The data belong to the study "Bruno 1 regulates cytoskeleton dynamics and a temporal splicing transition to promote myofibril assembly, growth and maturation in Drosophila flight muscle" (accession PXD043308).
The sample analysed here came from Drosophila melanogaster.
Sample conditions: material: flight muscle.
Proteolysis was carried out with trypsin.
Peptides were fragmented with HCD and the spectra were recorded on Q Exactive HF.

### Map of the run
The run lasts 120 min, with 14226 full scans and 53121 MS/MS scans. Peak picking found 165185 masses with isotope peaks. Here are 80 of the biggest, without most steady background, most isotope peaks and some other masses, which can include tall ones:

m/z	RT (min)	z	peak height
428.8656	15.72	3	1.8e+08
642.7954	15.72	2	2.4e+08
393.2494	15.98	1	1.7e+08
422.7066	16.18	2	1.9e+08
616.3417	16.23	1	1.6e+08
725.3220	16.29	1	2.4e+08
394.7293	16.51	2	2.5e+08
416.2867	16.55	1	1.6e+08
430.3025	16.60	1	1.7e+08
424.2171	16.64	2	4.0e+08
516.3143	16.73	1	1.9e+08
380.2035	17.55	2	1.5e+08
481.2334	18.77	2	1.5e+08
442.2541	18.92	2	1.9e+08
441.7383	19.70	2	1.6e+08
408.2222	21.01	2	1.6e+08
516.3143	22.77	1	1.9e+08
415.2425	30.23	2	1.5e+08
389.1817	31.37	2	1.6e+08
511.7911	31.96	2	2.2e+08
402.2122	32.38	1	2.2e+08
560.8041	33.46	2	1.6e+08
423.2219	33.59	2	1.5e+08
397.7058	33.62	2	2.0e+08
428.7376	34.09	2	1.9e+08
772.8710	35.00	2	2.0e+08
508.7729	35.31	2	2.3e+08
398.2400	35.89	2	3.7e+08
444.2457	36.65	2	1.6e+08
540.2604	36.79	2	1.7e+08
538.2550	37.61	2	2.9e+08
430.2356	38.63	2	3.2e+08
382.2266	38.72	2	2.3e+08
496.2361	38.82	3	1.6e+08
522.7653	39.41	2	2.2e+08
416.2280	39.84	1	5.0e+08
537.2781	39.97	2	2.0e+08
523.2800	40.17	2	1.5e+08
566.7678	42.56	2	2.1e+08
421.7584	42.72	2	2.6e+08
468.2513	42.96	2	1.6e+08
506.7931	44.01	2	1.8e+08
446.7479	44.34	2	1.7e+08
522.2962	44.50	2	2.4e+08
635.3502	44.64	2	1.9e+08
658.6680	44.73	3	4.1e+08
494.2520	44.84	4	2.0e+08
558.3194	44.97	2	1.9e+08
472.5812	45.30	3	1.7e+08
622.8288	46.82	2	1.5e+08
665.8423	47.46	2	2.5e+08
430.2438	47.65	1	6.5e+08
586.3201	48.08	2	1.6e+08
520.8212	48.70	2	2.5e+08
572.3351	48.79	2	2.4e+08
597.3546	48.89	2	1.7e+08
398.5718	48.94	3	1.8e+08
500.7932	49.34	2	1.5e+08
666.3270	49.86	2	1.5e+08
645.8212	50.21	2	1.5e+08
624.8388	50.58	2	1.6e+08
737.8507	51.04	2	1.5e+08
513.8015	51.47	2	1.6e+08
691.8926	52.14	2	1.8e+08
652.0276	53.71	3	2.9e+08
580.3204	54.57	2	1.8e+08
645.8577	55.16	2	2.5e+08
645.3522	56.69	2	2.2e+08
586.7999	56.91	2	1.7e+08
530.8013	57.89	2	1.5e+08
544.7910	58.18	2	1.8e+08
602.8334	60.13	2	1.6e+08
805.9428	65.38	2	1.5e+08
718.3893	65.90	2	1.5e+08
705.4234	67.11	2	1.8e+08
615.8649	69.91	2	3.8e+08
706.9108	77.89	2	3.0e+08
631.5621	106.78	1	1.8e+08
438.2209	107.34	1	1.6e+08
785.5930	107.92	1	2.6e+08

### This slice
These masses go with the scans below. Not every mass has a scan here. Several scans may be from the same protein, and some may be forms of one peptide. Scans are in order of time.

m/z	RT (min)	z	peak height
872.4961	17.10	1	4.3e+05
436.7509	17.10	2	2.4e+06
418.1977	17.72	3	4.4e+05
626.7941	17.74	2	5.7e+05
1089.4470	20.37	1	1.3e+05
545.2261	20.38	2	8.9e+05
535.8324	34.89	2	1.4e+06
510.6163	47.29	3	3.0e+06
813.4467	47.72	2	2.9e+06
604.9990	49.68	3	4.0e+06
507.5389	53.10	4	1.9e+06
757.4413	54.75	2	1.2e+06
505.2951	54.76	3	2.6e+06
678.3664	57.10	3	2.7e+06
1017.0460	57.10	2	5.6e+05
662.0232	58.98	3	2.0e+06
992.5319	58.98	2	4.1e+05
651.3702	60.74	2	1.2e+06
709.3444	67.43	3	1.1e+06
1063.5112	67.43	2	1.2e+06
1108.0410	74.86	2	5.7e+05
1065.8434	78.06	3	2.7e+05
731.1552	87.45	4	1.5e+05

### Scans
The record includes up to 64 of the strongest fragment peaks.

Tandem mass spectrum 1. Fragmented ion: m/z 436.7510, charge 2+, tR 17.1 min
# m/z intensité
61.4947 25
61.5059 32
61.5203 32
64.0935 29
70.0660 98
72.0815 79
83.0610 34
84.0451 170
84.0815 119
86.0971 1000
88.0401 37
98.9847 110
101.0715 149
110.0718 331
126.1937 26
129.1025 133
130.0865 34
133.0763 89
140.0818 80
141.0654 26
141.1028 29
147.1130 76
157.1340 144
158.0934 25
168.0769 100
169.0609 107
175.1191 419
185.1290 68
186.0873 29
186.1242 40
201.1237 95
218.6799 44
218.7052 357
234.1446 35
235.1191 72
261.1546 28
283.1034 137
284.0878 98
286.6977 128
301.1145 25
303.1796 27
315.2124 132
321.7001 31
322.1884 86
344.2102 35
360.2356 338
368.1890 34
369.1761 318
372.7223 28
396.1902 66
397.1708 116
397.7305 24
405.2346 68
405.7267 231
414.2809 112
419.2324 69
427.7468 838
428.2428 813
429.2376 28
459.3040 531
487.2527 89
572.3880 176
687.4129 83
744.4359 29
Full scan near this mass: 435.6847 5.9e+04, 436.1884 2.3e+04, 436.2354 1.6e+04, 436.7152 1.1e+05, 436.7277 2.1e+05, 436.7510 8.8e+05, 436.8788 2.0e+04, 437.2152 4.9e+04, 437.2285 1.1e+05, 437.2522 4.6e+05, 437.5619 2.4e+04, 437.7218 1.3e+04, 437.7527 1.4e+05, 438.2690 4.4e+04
Fragment annotation:
175.1191	y(1)+
360.2356	y(2)+
459.3040	y(3)+
572.3880	y(4)+
286.6977	y(4)++
687.4129	y(5)+
344.2102	y(5)++
744.4359	y(6)+
372.7223	y(6)++
186.0873	b(2)+
301.1145	b(3)+
168.0769	b(2)-H2O+
169.0609	b(2)-NH3+
283.1034	b(3)-H2O+
284.0878	b(3)-NH3+
396.1902	b(4)-H2O+
397.1708	b(4)-NH3+
101.0715	a(1)+
158.0934	a(2)+
427.7468	parent-H2O++
428.2428	parent-NH3++
72.0815	imm. V
84.0451	imm. Q-NH3
86.0971	imm. L/I
88.0401	imm. D
Peptide: QGDIVK[+57.0215]R
Estimated confidence: 0.90

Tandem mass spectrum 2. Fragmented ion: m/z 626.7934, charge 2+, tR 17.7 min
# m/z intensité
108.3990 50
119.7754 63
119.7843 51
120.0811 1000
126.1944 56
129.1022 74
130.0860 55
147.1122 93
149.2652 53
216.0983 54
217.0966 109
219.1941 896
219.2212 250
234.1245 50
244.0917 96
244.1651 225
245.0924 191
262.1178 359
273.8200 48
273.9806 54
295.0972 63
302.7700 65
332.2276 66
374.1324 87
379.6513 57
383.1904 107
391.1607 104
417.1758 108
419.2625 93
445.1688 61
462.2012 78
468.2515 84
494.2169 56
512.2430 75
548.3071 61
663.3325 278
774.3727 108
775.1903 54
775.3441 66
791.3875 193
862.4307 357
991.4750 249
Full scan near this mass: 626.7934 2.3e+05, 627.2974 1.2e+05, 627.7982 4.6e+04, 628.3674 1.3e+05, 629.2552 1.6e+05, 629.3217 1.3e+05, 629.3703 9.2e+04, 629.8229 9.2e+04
Fragment annotation:
147.1122	y(1)+
332.2276	y(2)+
419.2625	y(3)+
548.3071	y(4)+
663.3325	y(5)+
791.3875	y(6)+
862.4307	y(7)+
991.4750	y(8)+
262.1178	b(2)+
391.1607	b(3)+
462.2012	b(4)+
129.1022	y(1)-H2O+
130.0860	y(1)-NH3+
774.3727	y(6)-NH3+
245.0924	b(2)-NH3+
374.1324	b(3)-NH3+
445.1688	b(4)-NH3+
234.1245	a(2)+
216.0983	internal-NE-CO
244.0917	internal-NE
120.0811	imm. F
Peptide: FNEAQDESK[+57.0215]K
Estimated confidence: 0.90

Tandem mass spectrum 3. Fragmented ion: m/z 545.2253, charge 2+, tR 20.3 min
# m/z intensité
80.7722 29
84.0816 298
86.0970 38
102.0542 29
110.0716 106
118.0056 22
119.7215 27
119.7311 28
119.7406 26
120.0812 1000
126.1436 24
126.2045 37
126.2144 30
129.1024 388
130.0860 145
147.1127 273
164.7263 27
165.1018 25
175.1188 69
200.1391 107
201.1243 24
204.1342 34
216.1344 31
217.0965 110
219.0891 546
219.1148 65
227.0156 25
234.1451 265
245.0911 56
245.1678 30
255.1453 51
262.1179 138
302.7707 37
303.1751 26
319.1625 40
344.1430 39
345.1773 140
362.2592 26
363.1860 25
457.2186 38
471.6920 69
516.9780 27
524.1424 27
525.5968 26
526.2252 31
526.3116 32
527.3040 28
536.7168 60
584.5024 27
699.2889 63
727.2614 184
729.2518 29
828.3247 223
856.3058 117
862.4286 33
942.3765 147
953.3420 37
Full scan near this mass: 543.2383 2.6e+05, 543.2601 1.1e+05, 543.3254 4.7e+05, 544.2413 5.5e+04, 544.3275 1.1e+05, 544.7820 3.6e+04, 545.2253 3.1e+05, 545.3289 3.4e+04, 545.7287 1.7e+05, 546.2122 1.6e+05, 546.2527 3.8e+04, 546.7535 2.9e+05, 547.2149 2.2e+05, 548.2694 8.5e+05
Against scan 2, the neutral mass is about 163.14 Da lighter. Shared peaks include that scan's b(2)+ and y(1)+. Moved by the same mass: that scan's y(7)+ to 699.2889 (y(6)+ here), y(8)+ to 828.3247 (y(7)+ here).
Fragment annotation:
147.1127	y(1)+
234.1451	y(2)+
363.1860	y(3)+
699.2889	y(6)+
828.3247	y(7)+
942.3765	y(8)+
471.6920	y(8)++
262.1179	b(2)+
727.2614	b(6)+
856.3058	b(7)+
129.1024	y(1)-H2O+
130.0860	y(1)-NH3+
216.1344	y(2)-H2O+
345.1773	y(3)-H2O+
245.0911	b(2)-NH3+
536.7168	parent-NH3++
84.0816	imm. K-NH3
102.0542	imm. E
120.0812	imm. F
Peptide: FNEAQDESK and a sodium ion in place of a proton (+21.982 Da), position not fixed by the fragments
Estimated confidence: 0.90

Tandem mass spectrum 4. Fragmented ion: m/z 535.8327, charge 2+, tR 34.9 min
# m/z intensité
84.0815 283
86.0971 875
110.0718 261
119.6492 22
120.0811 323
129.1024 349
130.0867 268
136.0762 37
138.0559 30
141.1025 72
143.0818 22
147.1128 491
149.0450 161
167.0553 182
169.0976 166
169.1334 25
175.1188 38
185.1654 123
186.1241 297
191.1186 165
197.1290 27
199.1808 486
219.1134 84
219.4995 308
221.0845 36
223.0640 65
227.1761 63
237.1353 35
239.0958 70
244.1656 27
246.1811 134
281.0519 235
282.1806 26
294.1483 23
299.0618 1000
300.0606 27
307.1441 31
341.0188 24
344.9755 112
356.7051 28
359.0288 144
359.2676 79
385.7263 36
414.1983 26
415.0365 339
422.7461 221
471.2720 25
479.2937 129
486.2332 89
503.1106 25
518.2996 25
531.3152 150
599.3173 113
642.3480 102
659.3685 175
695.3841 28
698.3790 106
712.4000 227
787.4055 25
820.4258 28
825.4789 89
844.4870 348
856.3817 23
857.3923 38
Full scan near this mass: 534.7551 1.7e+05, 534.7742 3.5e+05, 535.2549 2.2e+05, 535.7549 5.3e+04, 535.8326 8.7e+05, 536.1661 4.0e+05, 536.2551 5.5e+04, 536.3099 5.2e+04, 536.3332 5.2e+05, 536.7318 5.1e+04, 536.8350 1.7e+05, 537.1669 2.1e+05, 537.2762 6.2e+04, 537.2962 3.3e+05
Fragment annotation:
147.1128	y(1)+
246.1811	y(2)+
359.2676	y(3)+
531.3152	y(5)+
659.3685	y(6)+
844.4870	y(7)+
422.7461	y(7)++
479.2937	y(8)++
227.1761	b(2)+
712.4000	b(6)+
356.7051	b(6)++
825.4789	b(7)+
129.1024	y(1)-H2O+
130.0867	y(1)-NH3+
642.3480	y(6)-NH3+
695.3841	b(6)-NH3+
199.1808	a(2)+
414.1983	internal-QGDI
486.2332	internal-K[+57.0215]QGD
84.0815	imm. K-NH3
86.0971	imm. L/I
Peptide: LIK[+57.0215]QGDIVK
Estimated confidence: 0.75

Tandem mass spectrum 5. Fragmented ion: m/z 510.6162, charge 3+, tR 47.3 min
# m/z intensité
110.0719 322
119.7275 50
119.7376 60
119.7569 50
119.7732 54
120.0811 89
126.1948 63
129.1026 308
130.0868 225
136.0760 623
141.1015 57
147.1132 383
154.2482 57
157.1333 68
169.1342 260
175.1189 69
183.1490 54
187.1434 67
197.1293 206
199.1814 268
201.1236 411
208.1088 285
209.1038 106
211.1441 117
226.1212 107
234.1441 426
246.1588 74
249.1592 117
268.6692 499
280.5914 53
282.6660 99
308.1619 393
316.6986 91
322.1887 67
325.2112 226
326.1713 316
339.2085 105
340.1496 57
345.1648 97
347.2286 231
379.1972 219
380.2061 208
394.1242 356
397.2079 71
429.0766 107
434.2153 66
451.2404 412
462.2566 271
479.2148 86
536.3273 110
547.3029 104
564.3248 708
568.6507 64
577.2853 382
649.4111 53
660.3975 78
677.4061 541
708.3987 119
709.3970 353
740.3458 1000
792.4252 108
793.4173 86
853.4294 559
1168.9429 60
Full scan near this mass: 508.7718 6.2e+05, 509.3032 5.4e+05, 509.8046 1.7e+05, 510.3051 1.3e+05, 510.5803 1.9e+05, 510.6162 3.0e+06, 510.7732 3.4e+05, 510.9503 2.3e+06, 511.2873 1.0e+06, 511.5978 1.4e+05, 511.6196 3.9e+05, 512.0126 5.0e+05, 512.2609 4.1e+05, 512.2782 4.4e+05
Fragment annotation:
147.1132	y(1)+
234.1441	y(2)+
347.2286	y(3)+
462.2566	y(4)+
577.2853	y(5)+
740.3458	y(6)+
853.4294	y(7)+
380.2061	b(3)+
451.2404	b(4)+
226.1212	b(4)++
564.3248	b(5)+
282.6660	b(5)++
677.4061	b(6)+
339.2085	b(6)++
129.1026	y(1)-H2O+
130.0868	y(1)-NH3+
434.2153	b(4)-NH3+
547.3029	b(5)-NH3+
536.3273	a(5)+
649.4111	a(6)+
201.1236	internal-LS
209.1038	internal-HA
322.1887	internal-HAL
394.1242	internal-YDD
110.0719	imm. H
136.0760	imm. Y
Peptide: GK[+57.0215]HALIIYDDLSK
Estimated confidence: 0.40
Runners-up: [+57.0215]-GKHALIIYDDLSK, probability 0.35; GKH[+57.0215]ALIIYDDLSK, probability 0.15

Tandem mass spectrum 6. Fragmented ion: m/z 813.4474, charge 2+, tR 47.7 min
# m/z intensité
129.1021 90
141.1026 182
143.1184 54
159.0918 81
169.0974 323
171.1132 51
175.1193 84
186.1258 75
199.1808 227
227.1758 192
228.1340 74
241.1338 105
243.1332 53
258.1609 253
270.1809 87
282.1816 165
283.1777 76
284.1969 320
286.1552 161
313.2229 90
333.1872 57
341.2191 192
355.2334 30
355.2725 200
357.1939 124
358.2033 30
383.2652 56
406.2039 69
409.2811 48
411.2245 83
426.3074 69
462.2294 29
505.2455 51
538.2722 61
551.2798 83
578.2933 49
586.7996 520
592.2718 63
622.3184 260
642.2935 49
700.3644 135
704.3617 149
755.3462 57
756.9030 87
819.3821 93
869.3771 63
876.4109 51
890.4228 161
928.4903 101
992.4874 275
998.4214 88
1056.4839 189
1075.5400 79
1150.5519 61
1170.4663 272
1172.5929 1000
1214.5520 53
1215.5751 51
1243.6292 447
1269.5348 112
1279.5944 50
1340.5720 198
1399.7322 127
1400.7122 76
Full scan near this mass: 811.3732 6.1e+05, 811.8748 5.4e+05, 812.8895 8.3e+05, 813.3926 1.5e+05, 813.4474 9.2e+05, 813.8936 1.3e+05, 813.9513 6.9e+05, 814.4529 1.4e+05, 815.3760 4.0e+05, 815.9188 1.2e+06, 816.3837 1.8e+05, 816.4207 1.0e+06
Fragment annotation:
175.1193	y(1)+
333.1872	y(3)+
462.2294	y(4)+
704.3617	y(6)+
819.3821	y(7)+
890.4228	y(8)+
1075.5400	y(9)+
538.2722	y(9)++
1172.5929	y(10)+
586.7996	y(10)++
1243.6292	y(11)+
622.3184	y(11)++
700.3644	y(13)++
756.9030	y(14)++
227.1758	b(2)+
284.1969	b(3)+
383.2652	b(4)+
199.1808	a(2)+
355.2725	a(4)+
141.1026	internal-AP-CO
143.1184	internal-LG-CO
169.0974	internal-AP
171.1132	internal-LG
228.1340	internal-GVA
243.1332	internal-LE
270.1809	internal-LGV
283.1777	internal-PK[+57.0215]
341.2191	internal-LGVA
Peptide: ILGVAPK[+57.0215]ADLEETGR
Estimated confidence: 0.75

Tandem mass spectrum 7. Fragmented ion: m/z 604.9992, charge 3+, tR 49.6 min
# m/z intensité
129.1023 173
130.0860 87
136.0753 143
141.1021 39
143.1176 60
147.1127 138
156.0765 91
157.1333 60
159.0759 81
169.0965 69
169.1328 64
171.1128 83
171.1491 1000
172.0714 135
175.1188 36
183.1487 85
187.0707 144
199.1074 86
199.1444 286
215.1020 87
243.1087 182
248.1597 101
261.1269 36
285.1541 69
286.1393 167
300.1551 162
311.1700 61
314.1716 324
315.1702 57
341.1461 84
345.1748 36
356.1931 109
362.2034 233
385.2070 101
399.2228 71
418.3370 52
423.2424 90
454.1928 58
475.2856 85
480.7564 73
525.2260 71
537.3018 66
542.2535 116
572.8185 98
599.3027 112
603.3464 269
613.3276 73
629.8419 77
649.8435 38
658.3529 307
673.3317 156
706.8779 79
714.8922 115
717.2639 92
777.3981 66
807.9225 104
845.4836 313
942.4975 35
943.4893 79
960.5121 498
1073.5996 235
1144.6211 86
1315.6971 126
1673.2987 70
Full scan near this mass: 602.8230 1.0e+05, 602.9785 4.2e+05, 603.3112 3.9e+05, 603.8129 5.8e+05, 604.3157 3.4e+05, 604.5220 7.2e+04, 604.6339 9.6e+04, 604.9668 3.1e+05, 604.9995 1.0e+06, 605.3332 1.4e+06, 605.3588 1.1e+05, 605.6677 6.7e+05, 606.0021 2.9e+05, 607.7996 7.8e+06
Fragment annotation:
147.1127	y(1)+
248.1597	y(2)+
362.2034	y(3)+
475.2856	y(4)+
603.3464	y(6)+
845.4836	y(8)+
423.2424	y(8)++
960.5121	y(9)+
480.7564	y(9)++
1073.5996	y(10)+
537.3018	y(10)++
1144.6211	y(11)+
572.8185	y(11)++
629.8419	y(12)++
1315.6971	y(13)+
658.3529	y(13)++
714.8922	y(14)++
807.9225	y(16)++
199.1444	b(2)+
314.1716	b(3)+
385.2070	b(4)+
129.1023	y(1)-H2O+
130.0860	y(1)-NH3+
345.1748	y(3)-NH3+
942.4975	y(9)-H2O+
943.4893	y(9)-NH3+
649.8435	y(13)-NH3++
171.1491	a(2)+
143.1176	internal-LG-CO
159.0759	internal-DA-CO
171.1128	internal-LG
172.0714	internal-GN
187.0707	internal-DA
215.1020	internal-VD
243.1087	internal-GNA
285.1541	internal-LGN
286.1393	internal-VDA
300.1551	internal-DAL
356.1931	internal-ALGN
399.2228	internal-VDAL
Peptide: VVDALGNAIDGK[+57.0215]GAINTK
Estimated confidence: 0.75

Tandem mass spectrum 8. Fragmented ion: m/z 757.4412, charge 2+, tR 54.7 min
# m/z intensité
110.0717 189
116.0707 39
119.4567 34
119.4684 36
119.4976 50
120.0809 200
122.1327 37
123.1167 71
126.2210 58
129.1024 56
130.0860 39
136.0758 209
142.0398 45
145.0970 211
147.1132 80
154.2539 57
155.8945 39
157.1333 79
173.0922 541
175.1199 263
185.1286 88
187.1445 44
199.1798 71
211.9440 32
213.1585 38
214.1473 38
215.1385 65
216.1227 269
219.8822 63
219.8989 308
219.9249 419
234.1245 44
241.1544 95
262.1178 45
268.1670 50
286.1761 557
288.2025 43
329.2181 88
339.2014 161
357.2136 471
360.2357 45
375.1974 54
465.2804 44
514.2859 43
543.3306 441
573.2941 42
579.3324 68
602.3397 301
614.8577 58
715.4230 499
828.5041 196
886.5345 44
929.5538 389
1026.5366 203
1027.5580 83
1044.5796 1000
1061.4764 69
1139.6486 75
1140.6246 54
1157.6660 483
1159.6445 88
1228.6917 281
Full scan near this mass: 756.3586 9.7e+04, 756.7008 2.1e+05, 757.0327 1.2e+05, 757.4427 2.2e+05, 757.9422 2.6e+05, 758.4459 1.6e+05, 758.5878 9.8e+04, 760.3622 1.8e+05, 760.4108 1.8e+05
Fragment annotation:
175.1199	y(1)+
360.2357	y(2)+
602.3397	y(4)+
715.4230	y(5)+
828.5041	y(6)+
929.5538	y(7)+
465.2804	y(7)++
1044.5796	y(8)+
1157.6660	y(9)+
579.3324	y(9)++
1228.6917	y(10)+
614.8577	y(10)++
173.0922	b(2)+
286.1761	b(3)+
357.2136	b(4)+
1027.5580	y(8)-NH3+
514.2859	y(8)-NH3++
1139.6486	y(9)-H2O+
268.1670	b(3)-H2O+
339.2014	b(4)-H2O+
145.0970	a(2)+
329.2181	a(4)+
157.1333	internal-AL-CO
185.1286	internal-AL
187.1445	internal-TI-CO
215.1385	internal-TI
Peptide: TALAIDTIINQK[+57.0215]R
Estimated confidence: 0.90

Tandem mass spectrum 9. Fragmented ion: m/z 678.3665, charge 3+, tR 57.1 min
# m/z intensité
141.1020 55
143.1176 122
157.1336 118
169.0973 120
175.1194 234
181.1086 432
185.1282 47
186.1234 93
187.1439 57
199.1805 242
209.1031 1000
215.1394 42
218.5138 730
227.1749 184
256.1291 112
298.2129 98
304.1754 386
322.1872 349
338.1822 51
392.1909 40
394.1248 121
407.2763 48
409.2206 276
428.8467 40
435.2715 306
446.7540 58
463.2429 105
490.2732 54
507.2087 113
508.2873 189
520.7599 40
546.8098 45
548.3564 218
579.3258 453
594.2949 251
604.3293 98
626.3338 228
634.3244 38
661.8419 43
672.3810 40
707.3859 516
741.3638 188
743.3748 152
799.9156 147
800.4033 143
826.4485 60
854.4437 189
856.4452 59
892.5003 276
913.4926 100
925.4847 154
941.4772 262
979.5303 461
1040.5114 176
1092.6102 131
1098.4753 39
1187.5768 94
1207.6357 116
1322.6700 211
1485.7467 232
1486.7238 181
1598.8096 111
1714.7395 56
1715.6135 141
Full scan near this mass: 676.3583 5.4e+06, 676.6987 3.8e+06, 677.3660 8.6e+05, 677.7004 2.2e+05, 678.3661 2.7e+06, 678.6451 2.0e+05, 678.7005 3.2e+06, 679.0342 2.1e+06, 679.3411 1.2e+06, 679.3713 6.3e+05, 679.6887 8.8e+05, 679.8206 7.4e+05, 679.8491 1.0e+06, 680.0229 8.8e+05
Fragment annotation:
175.1194	y(1)+
338.1822	y(2)+
409.2206	y(3)+
508.2873	y(4)+
579.3258	y(5)+
707.3859	y(6)+
892.5003	y(7)+
446.7540	y(7)++
979.5303	y(8)+
490.2732	y(8)++
1092.6102	y(9)+
546.8098	y(9)++
1207.6357	y(10)+
604.3293	y(10)++
1322.6700	y(11)+
661.8419	y(11)++
1485.7467	y(12)+
743.3748	y(12)++
1598.8096	y(13)+
799.9156	y(13)++
856.4452	y(14)++
209.1031	b(2)+
322.1872	b(3)+
435.2715	b(4)+
548.3564	b(5)+
826.4485	b(7)+
941.4772	b(8)+
392.1909	y(3)-NH3+
304.1754	b(3)-H2O+
181.1086	a(2)+
407.2763	a(4)+
157.1336	internal-AL-CO
185.1282	internal-AL
199.1805	internal-LI-CO
227.1749	internal-LI
298.2129	internal-ALI
394.1248	internal-YDD
507.2087	internal-IYDD
Peptide: HALIIYDDLSK[+57.0215]QAVAYR
Estimated confidence: 0.90

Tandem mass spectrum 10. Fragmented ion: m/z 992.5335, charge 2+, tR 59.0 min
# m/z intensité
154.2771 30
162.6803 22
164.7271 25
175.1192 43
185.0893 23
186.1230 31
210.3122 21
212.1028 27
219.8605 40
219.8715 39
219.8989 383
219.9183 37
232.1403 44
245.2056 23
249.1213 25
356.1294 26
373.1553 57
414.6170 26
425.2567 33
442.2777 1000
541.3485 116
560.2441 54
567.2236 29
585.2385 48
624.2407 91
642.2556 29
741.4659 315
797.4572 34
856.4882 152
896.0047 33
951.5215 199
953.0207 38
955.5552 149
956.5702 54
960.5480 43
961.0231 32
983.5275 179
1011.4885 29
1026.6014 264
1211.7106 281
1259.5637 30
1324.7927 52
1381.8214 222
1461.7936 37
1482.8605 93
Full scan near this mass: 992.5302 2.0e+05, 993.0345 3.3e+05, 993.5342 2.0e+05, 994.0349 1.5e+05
Fragment annotation:
175.1192	y(1)+
232.1403	y(2)+
442.2777	y(4)+
541.3485	y(5)+
741.4659	y(7)+
856.4882	y(8)+
955.5552	y(9)+
1026.6014	y(10)+
1211.7106	y(11)+
1324.7927	y(12)+
1381.8214	y(13)+
1482.8605	y(14)+
425.2567	y(4)-NH3+
797.4572	y(15)-NH3++
356.1294	b(3)-H2O+
585.2385	b(5)-H2O+
642.2556	b(6)-H2O+
1011.4885	b(9)-H2O+
983.5275	parent-H2O++
373.1553	internal-PM[+15.9949]Q
Peptide: EPM[+15.9949]QTGIK[+57.0215]AVDSLVPIGR
Estimated confidence: 0.90

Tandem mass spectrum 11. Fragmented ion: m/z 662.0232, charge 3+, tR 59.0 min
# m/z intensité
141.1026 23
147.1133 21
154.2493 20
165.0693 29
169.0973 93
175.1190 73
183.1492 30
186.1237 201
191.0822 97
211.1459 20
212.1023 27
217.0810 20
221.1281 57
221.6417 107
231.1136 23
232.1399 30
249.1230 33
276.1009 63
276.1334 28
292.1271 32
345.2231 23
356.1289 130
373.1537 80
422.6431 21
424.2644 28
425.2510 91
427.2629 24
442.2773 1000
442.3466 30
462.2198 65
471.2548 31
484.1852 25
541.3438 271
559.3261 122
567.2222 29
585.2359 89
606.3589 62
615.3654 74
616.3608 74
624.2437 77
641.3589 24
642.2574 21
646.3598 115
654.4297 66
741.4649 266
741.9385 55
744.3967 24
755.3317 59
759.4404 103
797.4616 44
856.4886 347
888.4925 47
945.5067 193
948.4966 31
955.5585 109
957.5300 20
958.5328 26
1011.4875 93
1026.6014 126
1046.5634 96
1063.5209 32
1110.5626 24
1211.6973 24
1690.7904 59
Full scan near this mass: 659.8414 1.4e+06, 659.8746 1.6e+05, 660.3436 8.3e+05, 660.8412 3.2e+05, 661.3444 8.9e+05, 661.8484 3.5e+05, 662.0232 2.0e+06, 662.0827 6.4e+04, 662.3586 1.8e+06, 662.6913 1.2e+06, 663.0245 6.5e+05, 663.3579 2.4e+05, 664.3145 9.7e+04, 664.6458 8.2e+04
Same neutral mass as scan 10, at another charge and at about the same time. The peaks in common include that scan's y(2)+, y(4)+, y(5)+, y(7)+, y(8)+, y(9)+, y(10)+ and y(11)+.
Fragment annotation:
175.1190	y(1)+
232.1399	y(2)+
345.2231	y(3)+
442.2773	y(4)+
221.6417	y(4)++
541.3438	y(5)+
654.4297	y(6)+
741.4649	y(7)+
856.4886	y(8)+
955.5585	y(9)+
1026.6014	y(10)+
1211.6973	y(11)+
606.3589	y(11)++
741.9385	y(14)++
424.2644	y(4)-H2O+
425.2510	y(4)-NH3+
797.4616	y(15)-NH3++
356.1289	b(3)-H2O+
484.1852	b(4)-H2O+
585.2359	b(5)-H2O+
642.2574	b(6)-H2O+
755.3317	b(7)-H2O+
1011.4875	b(9)-H2O+
1110.5626	b(10)-H2O+
183.1492	internal-PI-CO
211.1459	internal-PI
276.1009	internal-M[+15.9949]Q
373.1537	internal-PM[+15.9949]Q
427.2629	internal-GIK[+57.0215]A
471.2548	internal-K[+57.0215]AVD
Peptide: EPM[+15.9949]QTGIK[+57.0215]AVDSLVPIGR
Estimated confidence: 0.90

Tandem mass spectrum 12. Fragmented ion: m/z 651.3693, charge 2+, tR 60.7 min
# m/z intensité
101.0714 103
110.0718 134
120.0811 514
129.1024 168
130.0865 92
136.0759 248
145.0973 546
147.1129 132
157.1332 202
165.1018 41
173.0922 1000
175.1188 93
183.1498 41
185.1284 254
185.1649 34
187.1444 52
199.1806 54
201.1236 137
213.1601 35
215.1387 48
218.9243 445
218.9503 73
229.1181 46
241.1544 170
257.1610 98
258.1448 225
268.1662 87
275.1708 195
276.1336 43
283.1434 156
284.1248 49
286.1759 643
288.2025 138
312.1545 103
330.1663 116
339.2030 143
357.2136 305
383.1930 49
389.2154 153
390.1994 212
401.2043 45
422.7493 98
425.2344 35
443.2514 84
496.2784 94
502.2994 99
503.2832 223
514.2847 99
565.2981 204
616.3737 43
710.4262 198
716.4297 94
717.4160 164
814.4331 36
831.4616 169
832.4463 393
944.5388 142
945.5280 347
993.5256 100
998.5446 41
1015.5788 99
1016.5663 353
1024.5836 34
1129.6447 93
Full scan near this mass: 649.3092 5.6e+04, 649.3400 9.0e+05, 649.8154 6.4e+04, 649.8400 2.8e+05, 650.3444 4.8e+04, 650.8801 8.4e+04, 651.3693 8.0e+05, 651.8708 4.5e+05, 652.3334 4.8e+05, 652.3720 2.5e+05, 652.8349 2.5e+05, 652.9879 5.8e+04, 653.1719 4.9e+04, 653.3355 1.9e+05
Relative to scan 8, the neutral mass is about 212.14 Da lighter. The peaks in common include that scan's b(2)+, b(3)+ and b(4)+. Shifted by that mass: scan 8's y(4)+ to 390.1994 (y(3)+ here), y(5)+ to 503.2832 (y(4)+ here), y(6)+ to 616.3737 (y(5)+ here), y(7)+ to 717.4160 (y(6)+ here), y(8)+ to 832.4463 (y(7)+ here).
Fragment annotation:
147.1129	y(1)+
275.1708	y(2)+
390.1994	y(3)+
503.2832	y(4)+
616.3737	y(5)+
717.4160	y(6)+
832.4463	y(7)+
945.5280	y(8)+
1016.5663	y(9)+
1129.6447	y(10)+
173.0922	b(2)+
286.1759	b(3)+
357.2136	b(4)+
129.1024	y(1)-H2O+
130.0865	y(1)-NH3+
257.1610	y(2)-H2O+
258.1448	y(2)-NH3+
814.4331	y(7)-H2O+
998.5446	y(9)-H2O+
268.1662	b(3)-H2O+
339.2030	b(4)-H2O+
145.0973	a(2)+
157.1332	internal-AL-CO
185.1284	internal-AL
187.1444	internal-TI-CO
201.1236	internal-ID-CO
215.1387	internal-TI
229.1181	internal-ID
312.1545	internal-IDT-H2O
330.1663	internal-IDT
401.2043	internal-AIDT
443.2514	internal-IDTI
101.0714	imm. Q
Peptide: TALAIDTIIN[+0.9840]QK
Estimated confidence: 0.98

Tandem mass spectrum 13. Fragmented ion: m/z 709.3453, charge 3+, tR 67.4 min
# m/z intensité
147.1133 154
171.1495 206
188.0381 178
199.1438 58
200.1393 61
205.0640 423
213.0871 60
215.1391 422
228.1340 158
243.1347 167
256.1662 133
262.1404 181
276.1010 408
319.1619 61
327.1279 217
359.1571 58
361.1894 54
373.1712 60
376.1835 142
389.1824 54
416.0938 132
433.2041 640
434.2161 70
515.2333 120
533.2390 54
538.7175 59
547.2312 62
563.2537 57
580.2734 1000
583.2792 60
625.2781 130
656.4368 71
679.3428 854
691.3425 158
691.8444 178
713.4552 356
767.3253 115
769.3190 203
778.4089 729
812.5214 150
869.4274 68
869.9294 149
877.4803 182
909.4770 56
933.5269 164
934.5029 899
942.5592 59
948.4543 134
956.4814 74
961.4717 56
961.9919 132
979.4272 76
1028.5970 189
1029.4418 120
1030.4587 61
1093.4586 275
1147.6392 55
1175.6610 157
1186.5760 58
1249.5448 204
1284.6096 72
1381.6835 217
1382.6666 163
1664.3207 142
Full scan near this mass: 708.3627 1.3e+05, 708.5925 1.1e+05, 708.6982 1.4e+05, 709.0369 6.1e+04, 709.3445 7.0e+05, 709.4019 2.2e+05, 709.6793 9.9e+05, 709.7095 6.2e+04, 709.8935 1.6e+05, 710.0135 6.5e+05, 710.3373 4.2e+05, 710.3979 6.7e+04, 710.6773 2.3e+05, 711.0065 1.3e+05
Fragment annotation:
147.1133	y(1)+
262.1404	y(2)+
376.1835	y(3)+
433.2041	y(4)+
580.2734	y(5)+
679.3428	y(6)+
778.4089	y(7)+
877.4803	y(8)+
934.5029	y(9)+
1284.6096	y(12)+
1381.6835	y(13)+
691.3425	y(13)++
869.4274	y(16)++
205.0640	b(2)+
276.1010	b(3)+
389.1824	b(4)+
979.4272	b(9)+
1093.4586	b(10)+
1249.5448	b(12)+
359.1571	y(3)-NH3+
563.2537	y(5)-NH3+
361.1894	a(4)+
171.1495	internal-VV-CO
199.1438	internal-VV
200.1393	internal-LN-CO
215.1391	internal-LE-CO
228.1340	internal-LN
243.1347	internal-LE
256.1662	internal-VGV
691.8444	y(13)++ isotope
Peptide: GM[+15.9949]ALNLEPDNVGVVVFGNDK, carrying a sodium ion in place of a proton (+21.982 Da) at an undetermined site
Estimated confidence: 0.90

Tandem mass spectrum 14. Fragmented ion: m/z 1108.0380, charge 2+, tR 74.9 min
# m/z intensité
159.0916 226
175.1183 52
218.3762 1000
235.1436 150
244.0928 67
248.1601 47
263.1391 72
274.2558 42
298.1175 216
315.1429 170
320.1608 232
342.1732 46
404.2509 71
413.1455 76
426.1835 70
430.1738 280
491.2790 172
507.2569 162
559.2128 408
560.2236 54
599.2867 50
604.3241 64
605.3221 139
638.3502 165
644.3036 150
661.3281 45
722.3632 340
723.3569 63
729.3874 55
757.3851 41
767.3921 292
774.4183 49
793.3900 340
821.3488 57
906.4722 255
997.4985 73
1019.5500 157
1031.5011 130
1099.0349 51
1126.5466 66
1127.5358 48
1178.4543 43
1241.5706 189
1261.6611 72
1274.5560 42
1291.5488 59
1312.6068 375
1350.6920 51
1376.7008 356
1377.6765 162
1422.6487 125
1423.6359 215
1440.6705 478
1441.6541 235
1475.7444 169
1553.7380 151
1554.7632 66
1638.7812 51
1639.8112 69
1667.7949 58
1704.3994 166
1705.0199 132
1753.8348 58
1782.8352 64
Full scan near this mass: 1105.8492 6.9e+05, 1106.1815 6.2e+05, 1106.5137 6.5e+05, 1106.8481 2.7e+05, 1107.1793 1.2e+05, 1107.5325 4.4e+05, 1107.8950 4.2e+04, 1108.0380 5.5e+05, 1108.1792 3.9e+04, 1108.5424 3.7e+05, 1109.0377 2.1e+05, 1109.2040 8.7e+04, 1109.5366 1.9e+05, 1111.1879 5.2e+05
Fragment annotation:
404.2509	y(4)+
491.2790	y(5)+
638.3502	y(6)+
767.3921	y(7)+
997.4985	y(9)+
1126.5466	y(10)+
1241.5706	y(11)+
1312.6068	y(12)+
1440.6705	y(13)+
1553.7380	y(14)+
1667.7949	y(15)+
263.1391	b(2)+
320.1608	b(3)+
661.3281	b(6)+
774.4183	b(7)+
1422.6487	y(13)-H2O+
1423.6359	y(13)-NH3+
644.3036	b(6)-NH3+
757.3851	b(7)-NH3+
235.1436	a(2)+
1099.0349	parent-NH3++
Peptide: VYGLNNIQADEMVEFSSGLK at M+1
Estimated confidence: 0.90

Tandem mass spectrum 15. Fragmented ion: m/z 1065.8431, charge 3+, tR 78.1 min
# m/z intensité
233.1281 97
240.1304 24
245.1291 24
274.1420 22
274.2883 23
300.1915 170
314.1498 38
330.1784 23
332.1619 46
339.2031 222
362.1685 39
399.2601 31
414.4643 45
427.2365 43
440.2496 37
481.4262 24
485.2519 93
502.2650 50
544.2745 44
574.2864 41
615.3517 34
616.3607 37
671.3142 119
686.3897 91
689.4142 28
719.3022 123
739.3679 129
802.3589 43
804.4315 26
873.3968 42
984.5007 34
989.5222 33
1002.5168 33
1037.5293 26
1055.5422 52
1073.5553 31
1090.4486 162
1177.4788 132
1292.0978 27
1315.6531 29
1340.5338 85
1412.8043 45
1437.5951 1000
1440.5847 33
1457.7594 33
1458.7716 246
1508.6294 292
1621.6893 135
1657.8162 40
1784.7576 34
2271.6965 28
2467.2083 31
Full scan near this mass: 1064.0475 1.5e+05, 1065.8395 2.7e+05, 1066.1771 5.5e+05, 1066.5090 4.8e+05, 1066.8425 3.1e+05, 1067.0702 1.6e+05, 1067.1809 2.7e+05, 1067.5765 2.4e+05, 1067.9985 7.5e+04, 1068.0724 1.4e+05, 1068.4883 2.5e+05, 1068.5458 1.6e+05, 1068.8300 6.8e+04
Fragment annotation:
485.2519	y(3)+
671.3142	y(5)+
802.3589	y(6)+
873.3968	y(7)+
1090.4486	y(9)+
1177.4788	y(10)+
1340.5338	y(11)+
1437.5951	y(12)+
719.3022	y(12)++
1508.6294	y(13)+
1621.6893	y(14)+
1784.7576	y(15)+
300.1915	b(3)+
399.2601	b(4)+
1002.5168	b(11)+
1073.5553	b(12)+
984.5007	b(11)-H2O+
1055.5422	b(12)-H2O+
332.1619	internal-APY
339.2031	internal-PLQ
502.2650	internal-PLQY
615.3517	internal-PLQYL
686.3897	internal-PLQYLA
Peptide: SVIVSATASDAAPLQYLAPYSGC[+57.0215]AMGEYFR
Estimated confidence: 0.99

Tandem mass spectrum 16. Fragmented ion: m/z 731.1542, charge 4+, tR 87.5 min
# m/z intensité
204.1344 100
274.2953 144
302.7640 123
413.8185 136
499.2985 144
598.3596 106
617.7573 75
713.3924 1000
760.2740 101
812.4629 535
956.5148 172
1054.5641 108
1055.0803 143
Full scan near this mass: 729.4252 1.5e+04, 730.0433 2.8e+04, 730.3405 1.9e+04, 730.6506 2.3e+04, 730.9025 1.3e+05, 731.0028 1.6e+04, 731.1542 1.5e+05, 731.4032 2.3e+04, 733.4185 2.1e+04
Fragment annotation:
204.1344	y(2)+
956.5148	y(19)++
1054.5641	y(21)++
499.2985	b(5)+
598.3596	b(6)+
713.3924	b(7)+
812.4629	b(8)+
Peptide: RTGAIVDVPVGDELLGRVVDALGNAIDGK at M+2
Estimated confidence: 0.60

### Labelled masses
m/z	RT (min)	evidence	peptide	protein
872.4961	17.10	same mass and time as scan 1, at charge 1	QGDIVK[+57.0215]R	blw
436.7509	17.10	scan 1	QGDIVK[+57.0215]R	blw
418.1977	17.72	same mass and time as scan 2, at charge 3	FNEAQDESK[+57.0215]K	blw
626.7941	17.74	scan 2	FNEAQDESK[+57.0215]K	blw
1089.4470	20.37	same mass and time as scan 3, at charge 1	FNEAQDESK + a sodium ion in place of a proton (+21.982 Da) (site open)	blw
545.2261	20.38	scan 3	FNEAQDESK and a sodium ion in place of a proton (+21.982 Da), position not fixed by the fragments	blw
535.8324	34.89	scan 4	LIK[+57.0215]QGDIVK (uncertain)	blw, if the peptide is right
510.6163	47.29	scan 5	GK[+57.0215]HALIIYDDLSK (site uncertain)	blw
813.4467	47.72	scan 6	ILGVAPK[+57.0215]ADLEETGR (uncertain)	blw, if the peptide is right
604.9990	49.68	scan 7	VVDALGNAIDGK[+57.0215]GAINTK (uncertain)	blw, if the peptide is right
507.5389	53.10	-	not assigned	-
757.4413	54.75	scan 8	TALAIDTIINQK[+57.0215]R	blw
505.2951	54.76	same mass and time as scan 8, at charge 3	TALAIDTIINQK[+57.0215]R	blw
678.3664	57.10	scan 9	HALIIYDDLSK[+57.0215]QAVAYR	blw
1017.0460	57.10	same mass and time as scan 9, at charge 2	HALIIYDDLSK[+57.0215]QAVAYR	blw
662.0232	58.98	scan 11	EPM[+15.9949]QTGIK[+57.0215]AVDSLVPIGR	blw
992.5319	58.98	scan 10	EPM[+15.9949]QTGIK[+57.0215]AVDSLVPIGR	blw
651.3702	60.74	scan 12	TALAIDTIIN[+0.9840]QK	blw
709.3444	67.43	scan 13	GM[+15.9949]ALNLEPDNVGVVVFGNDK with a sodium ion in place of a proton (+21.982 Da) (unlocalised)	blw
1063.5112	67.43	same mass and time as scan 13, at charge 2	GM[+15.9949]ALNLEPDNVGVVVFGNDK and a sodium ion in place of a proton (+21.982 Da), position not fixed by the fragments	blw
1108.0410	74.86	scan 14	VYGLNNIQADEMVEFSSGLK at M+1	blw
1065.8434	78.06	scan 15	SVIVSATASDAAPLQYLAPYSGC[+57.0215]AMGEYFR	blw
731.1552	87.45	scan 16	RTGAIVDVPVGDELLGRVVDALGNAIDGK at M+2 (uncertain)	blw, if the peptide is right

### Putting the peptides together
- Scans 1, 2, 3, 5, 8, 9, 10, 11, 12, 13, 14 and 15: 11 peptides of ATP synthase subunit alpha, mitochondrial (blw, P35381). These scans cover residues 83-122, 126-132, 186-203, 218-240, 271-300 and 303-321 of its 552 residues. Scans 4, 6, 7 and 16 may belong here too.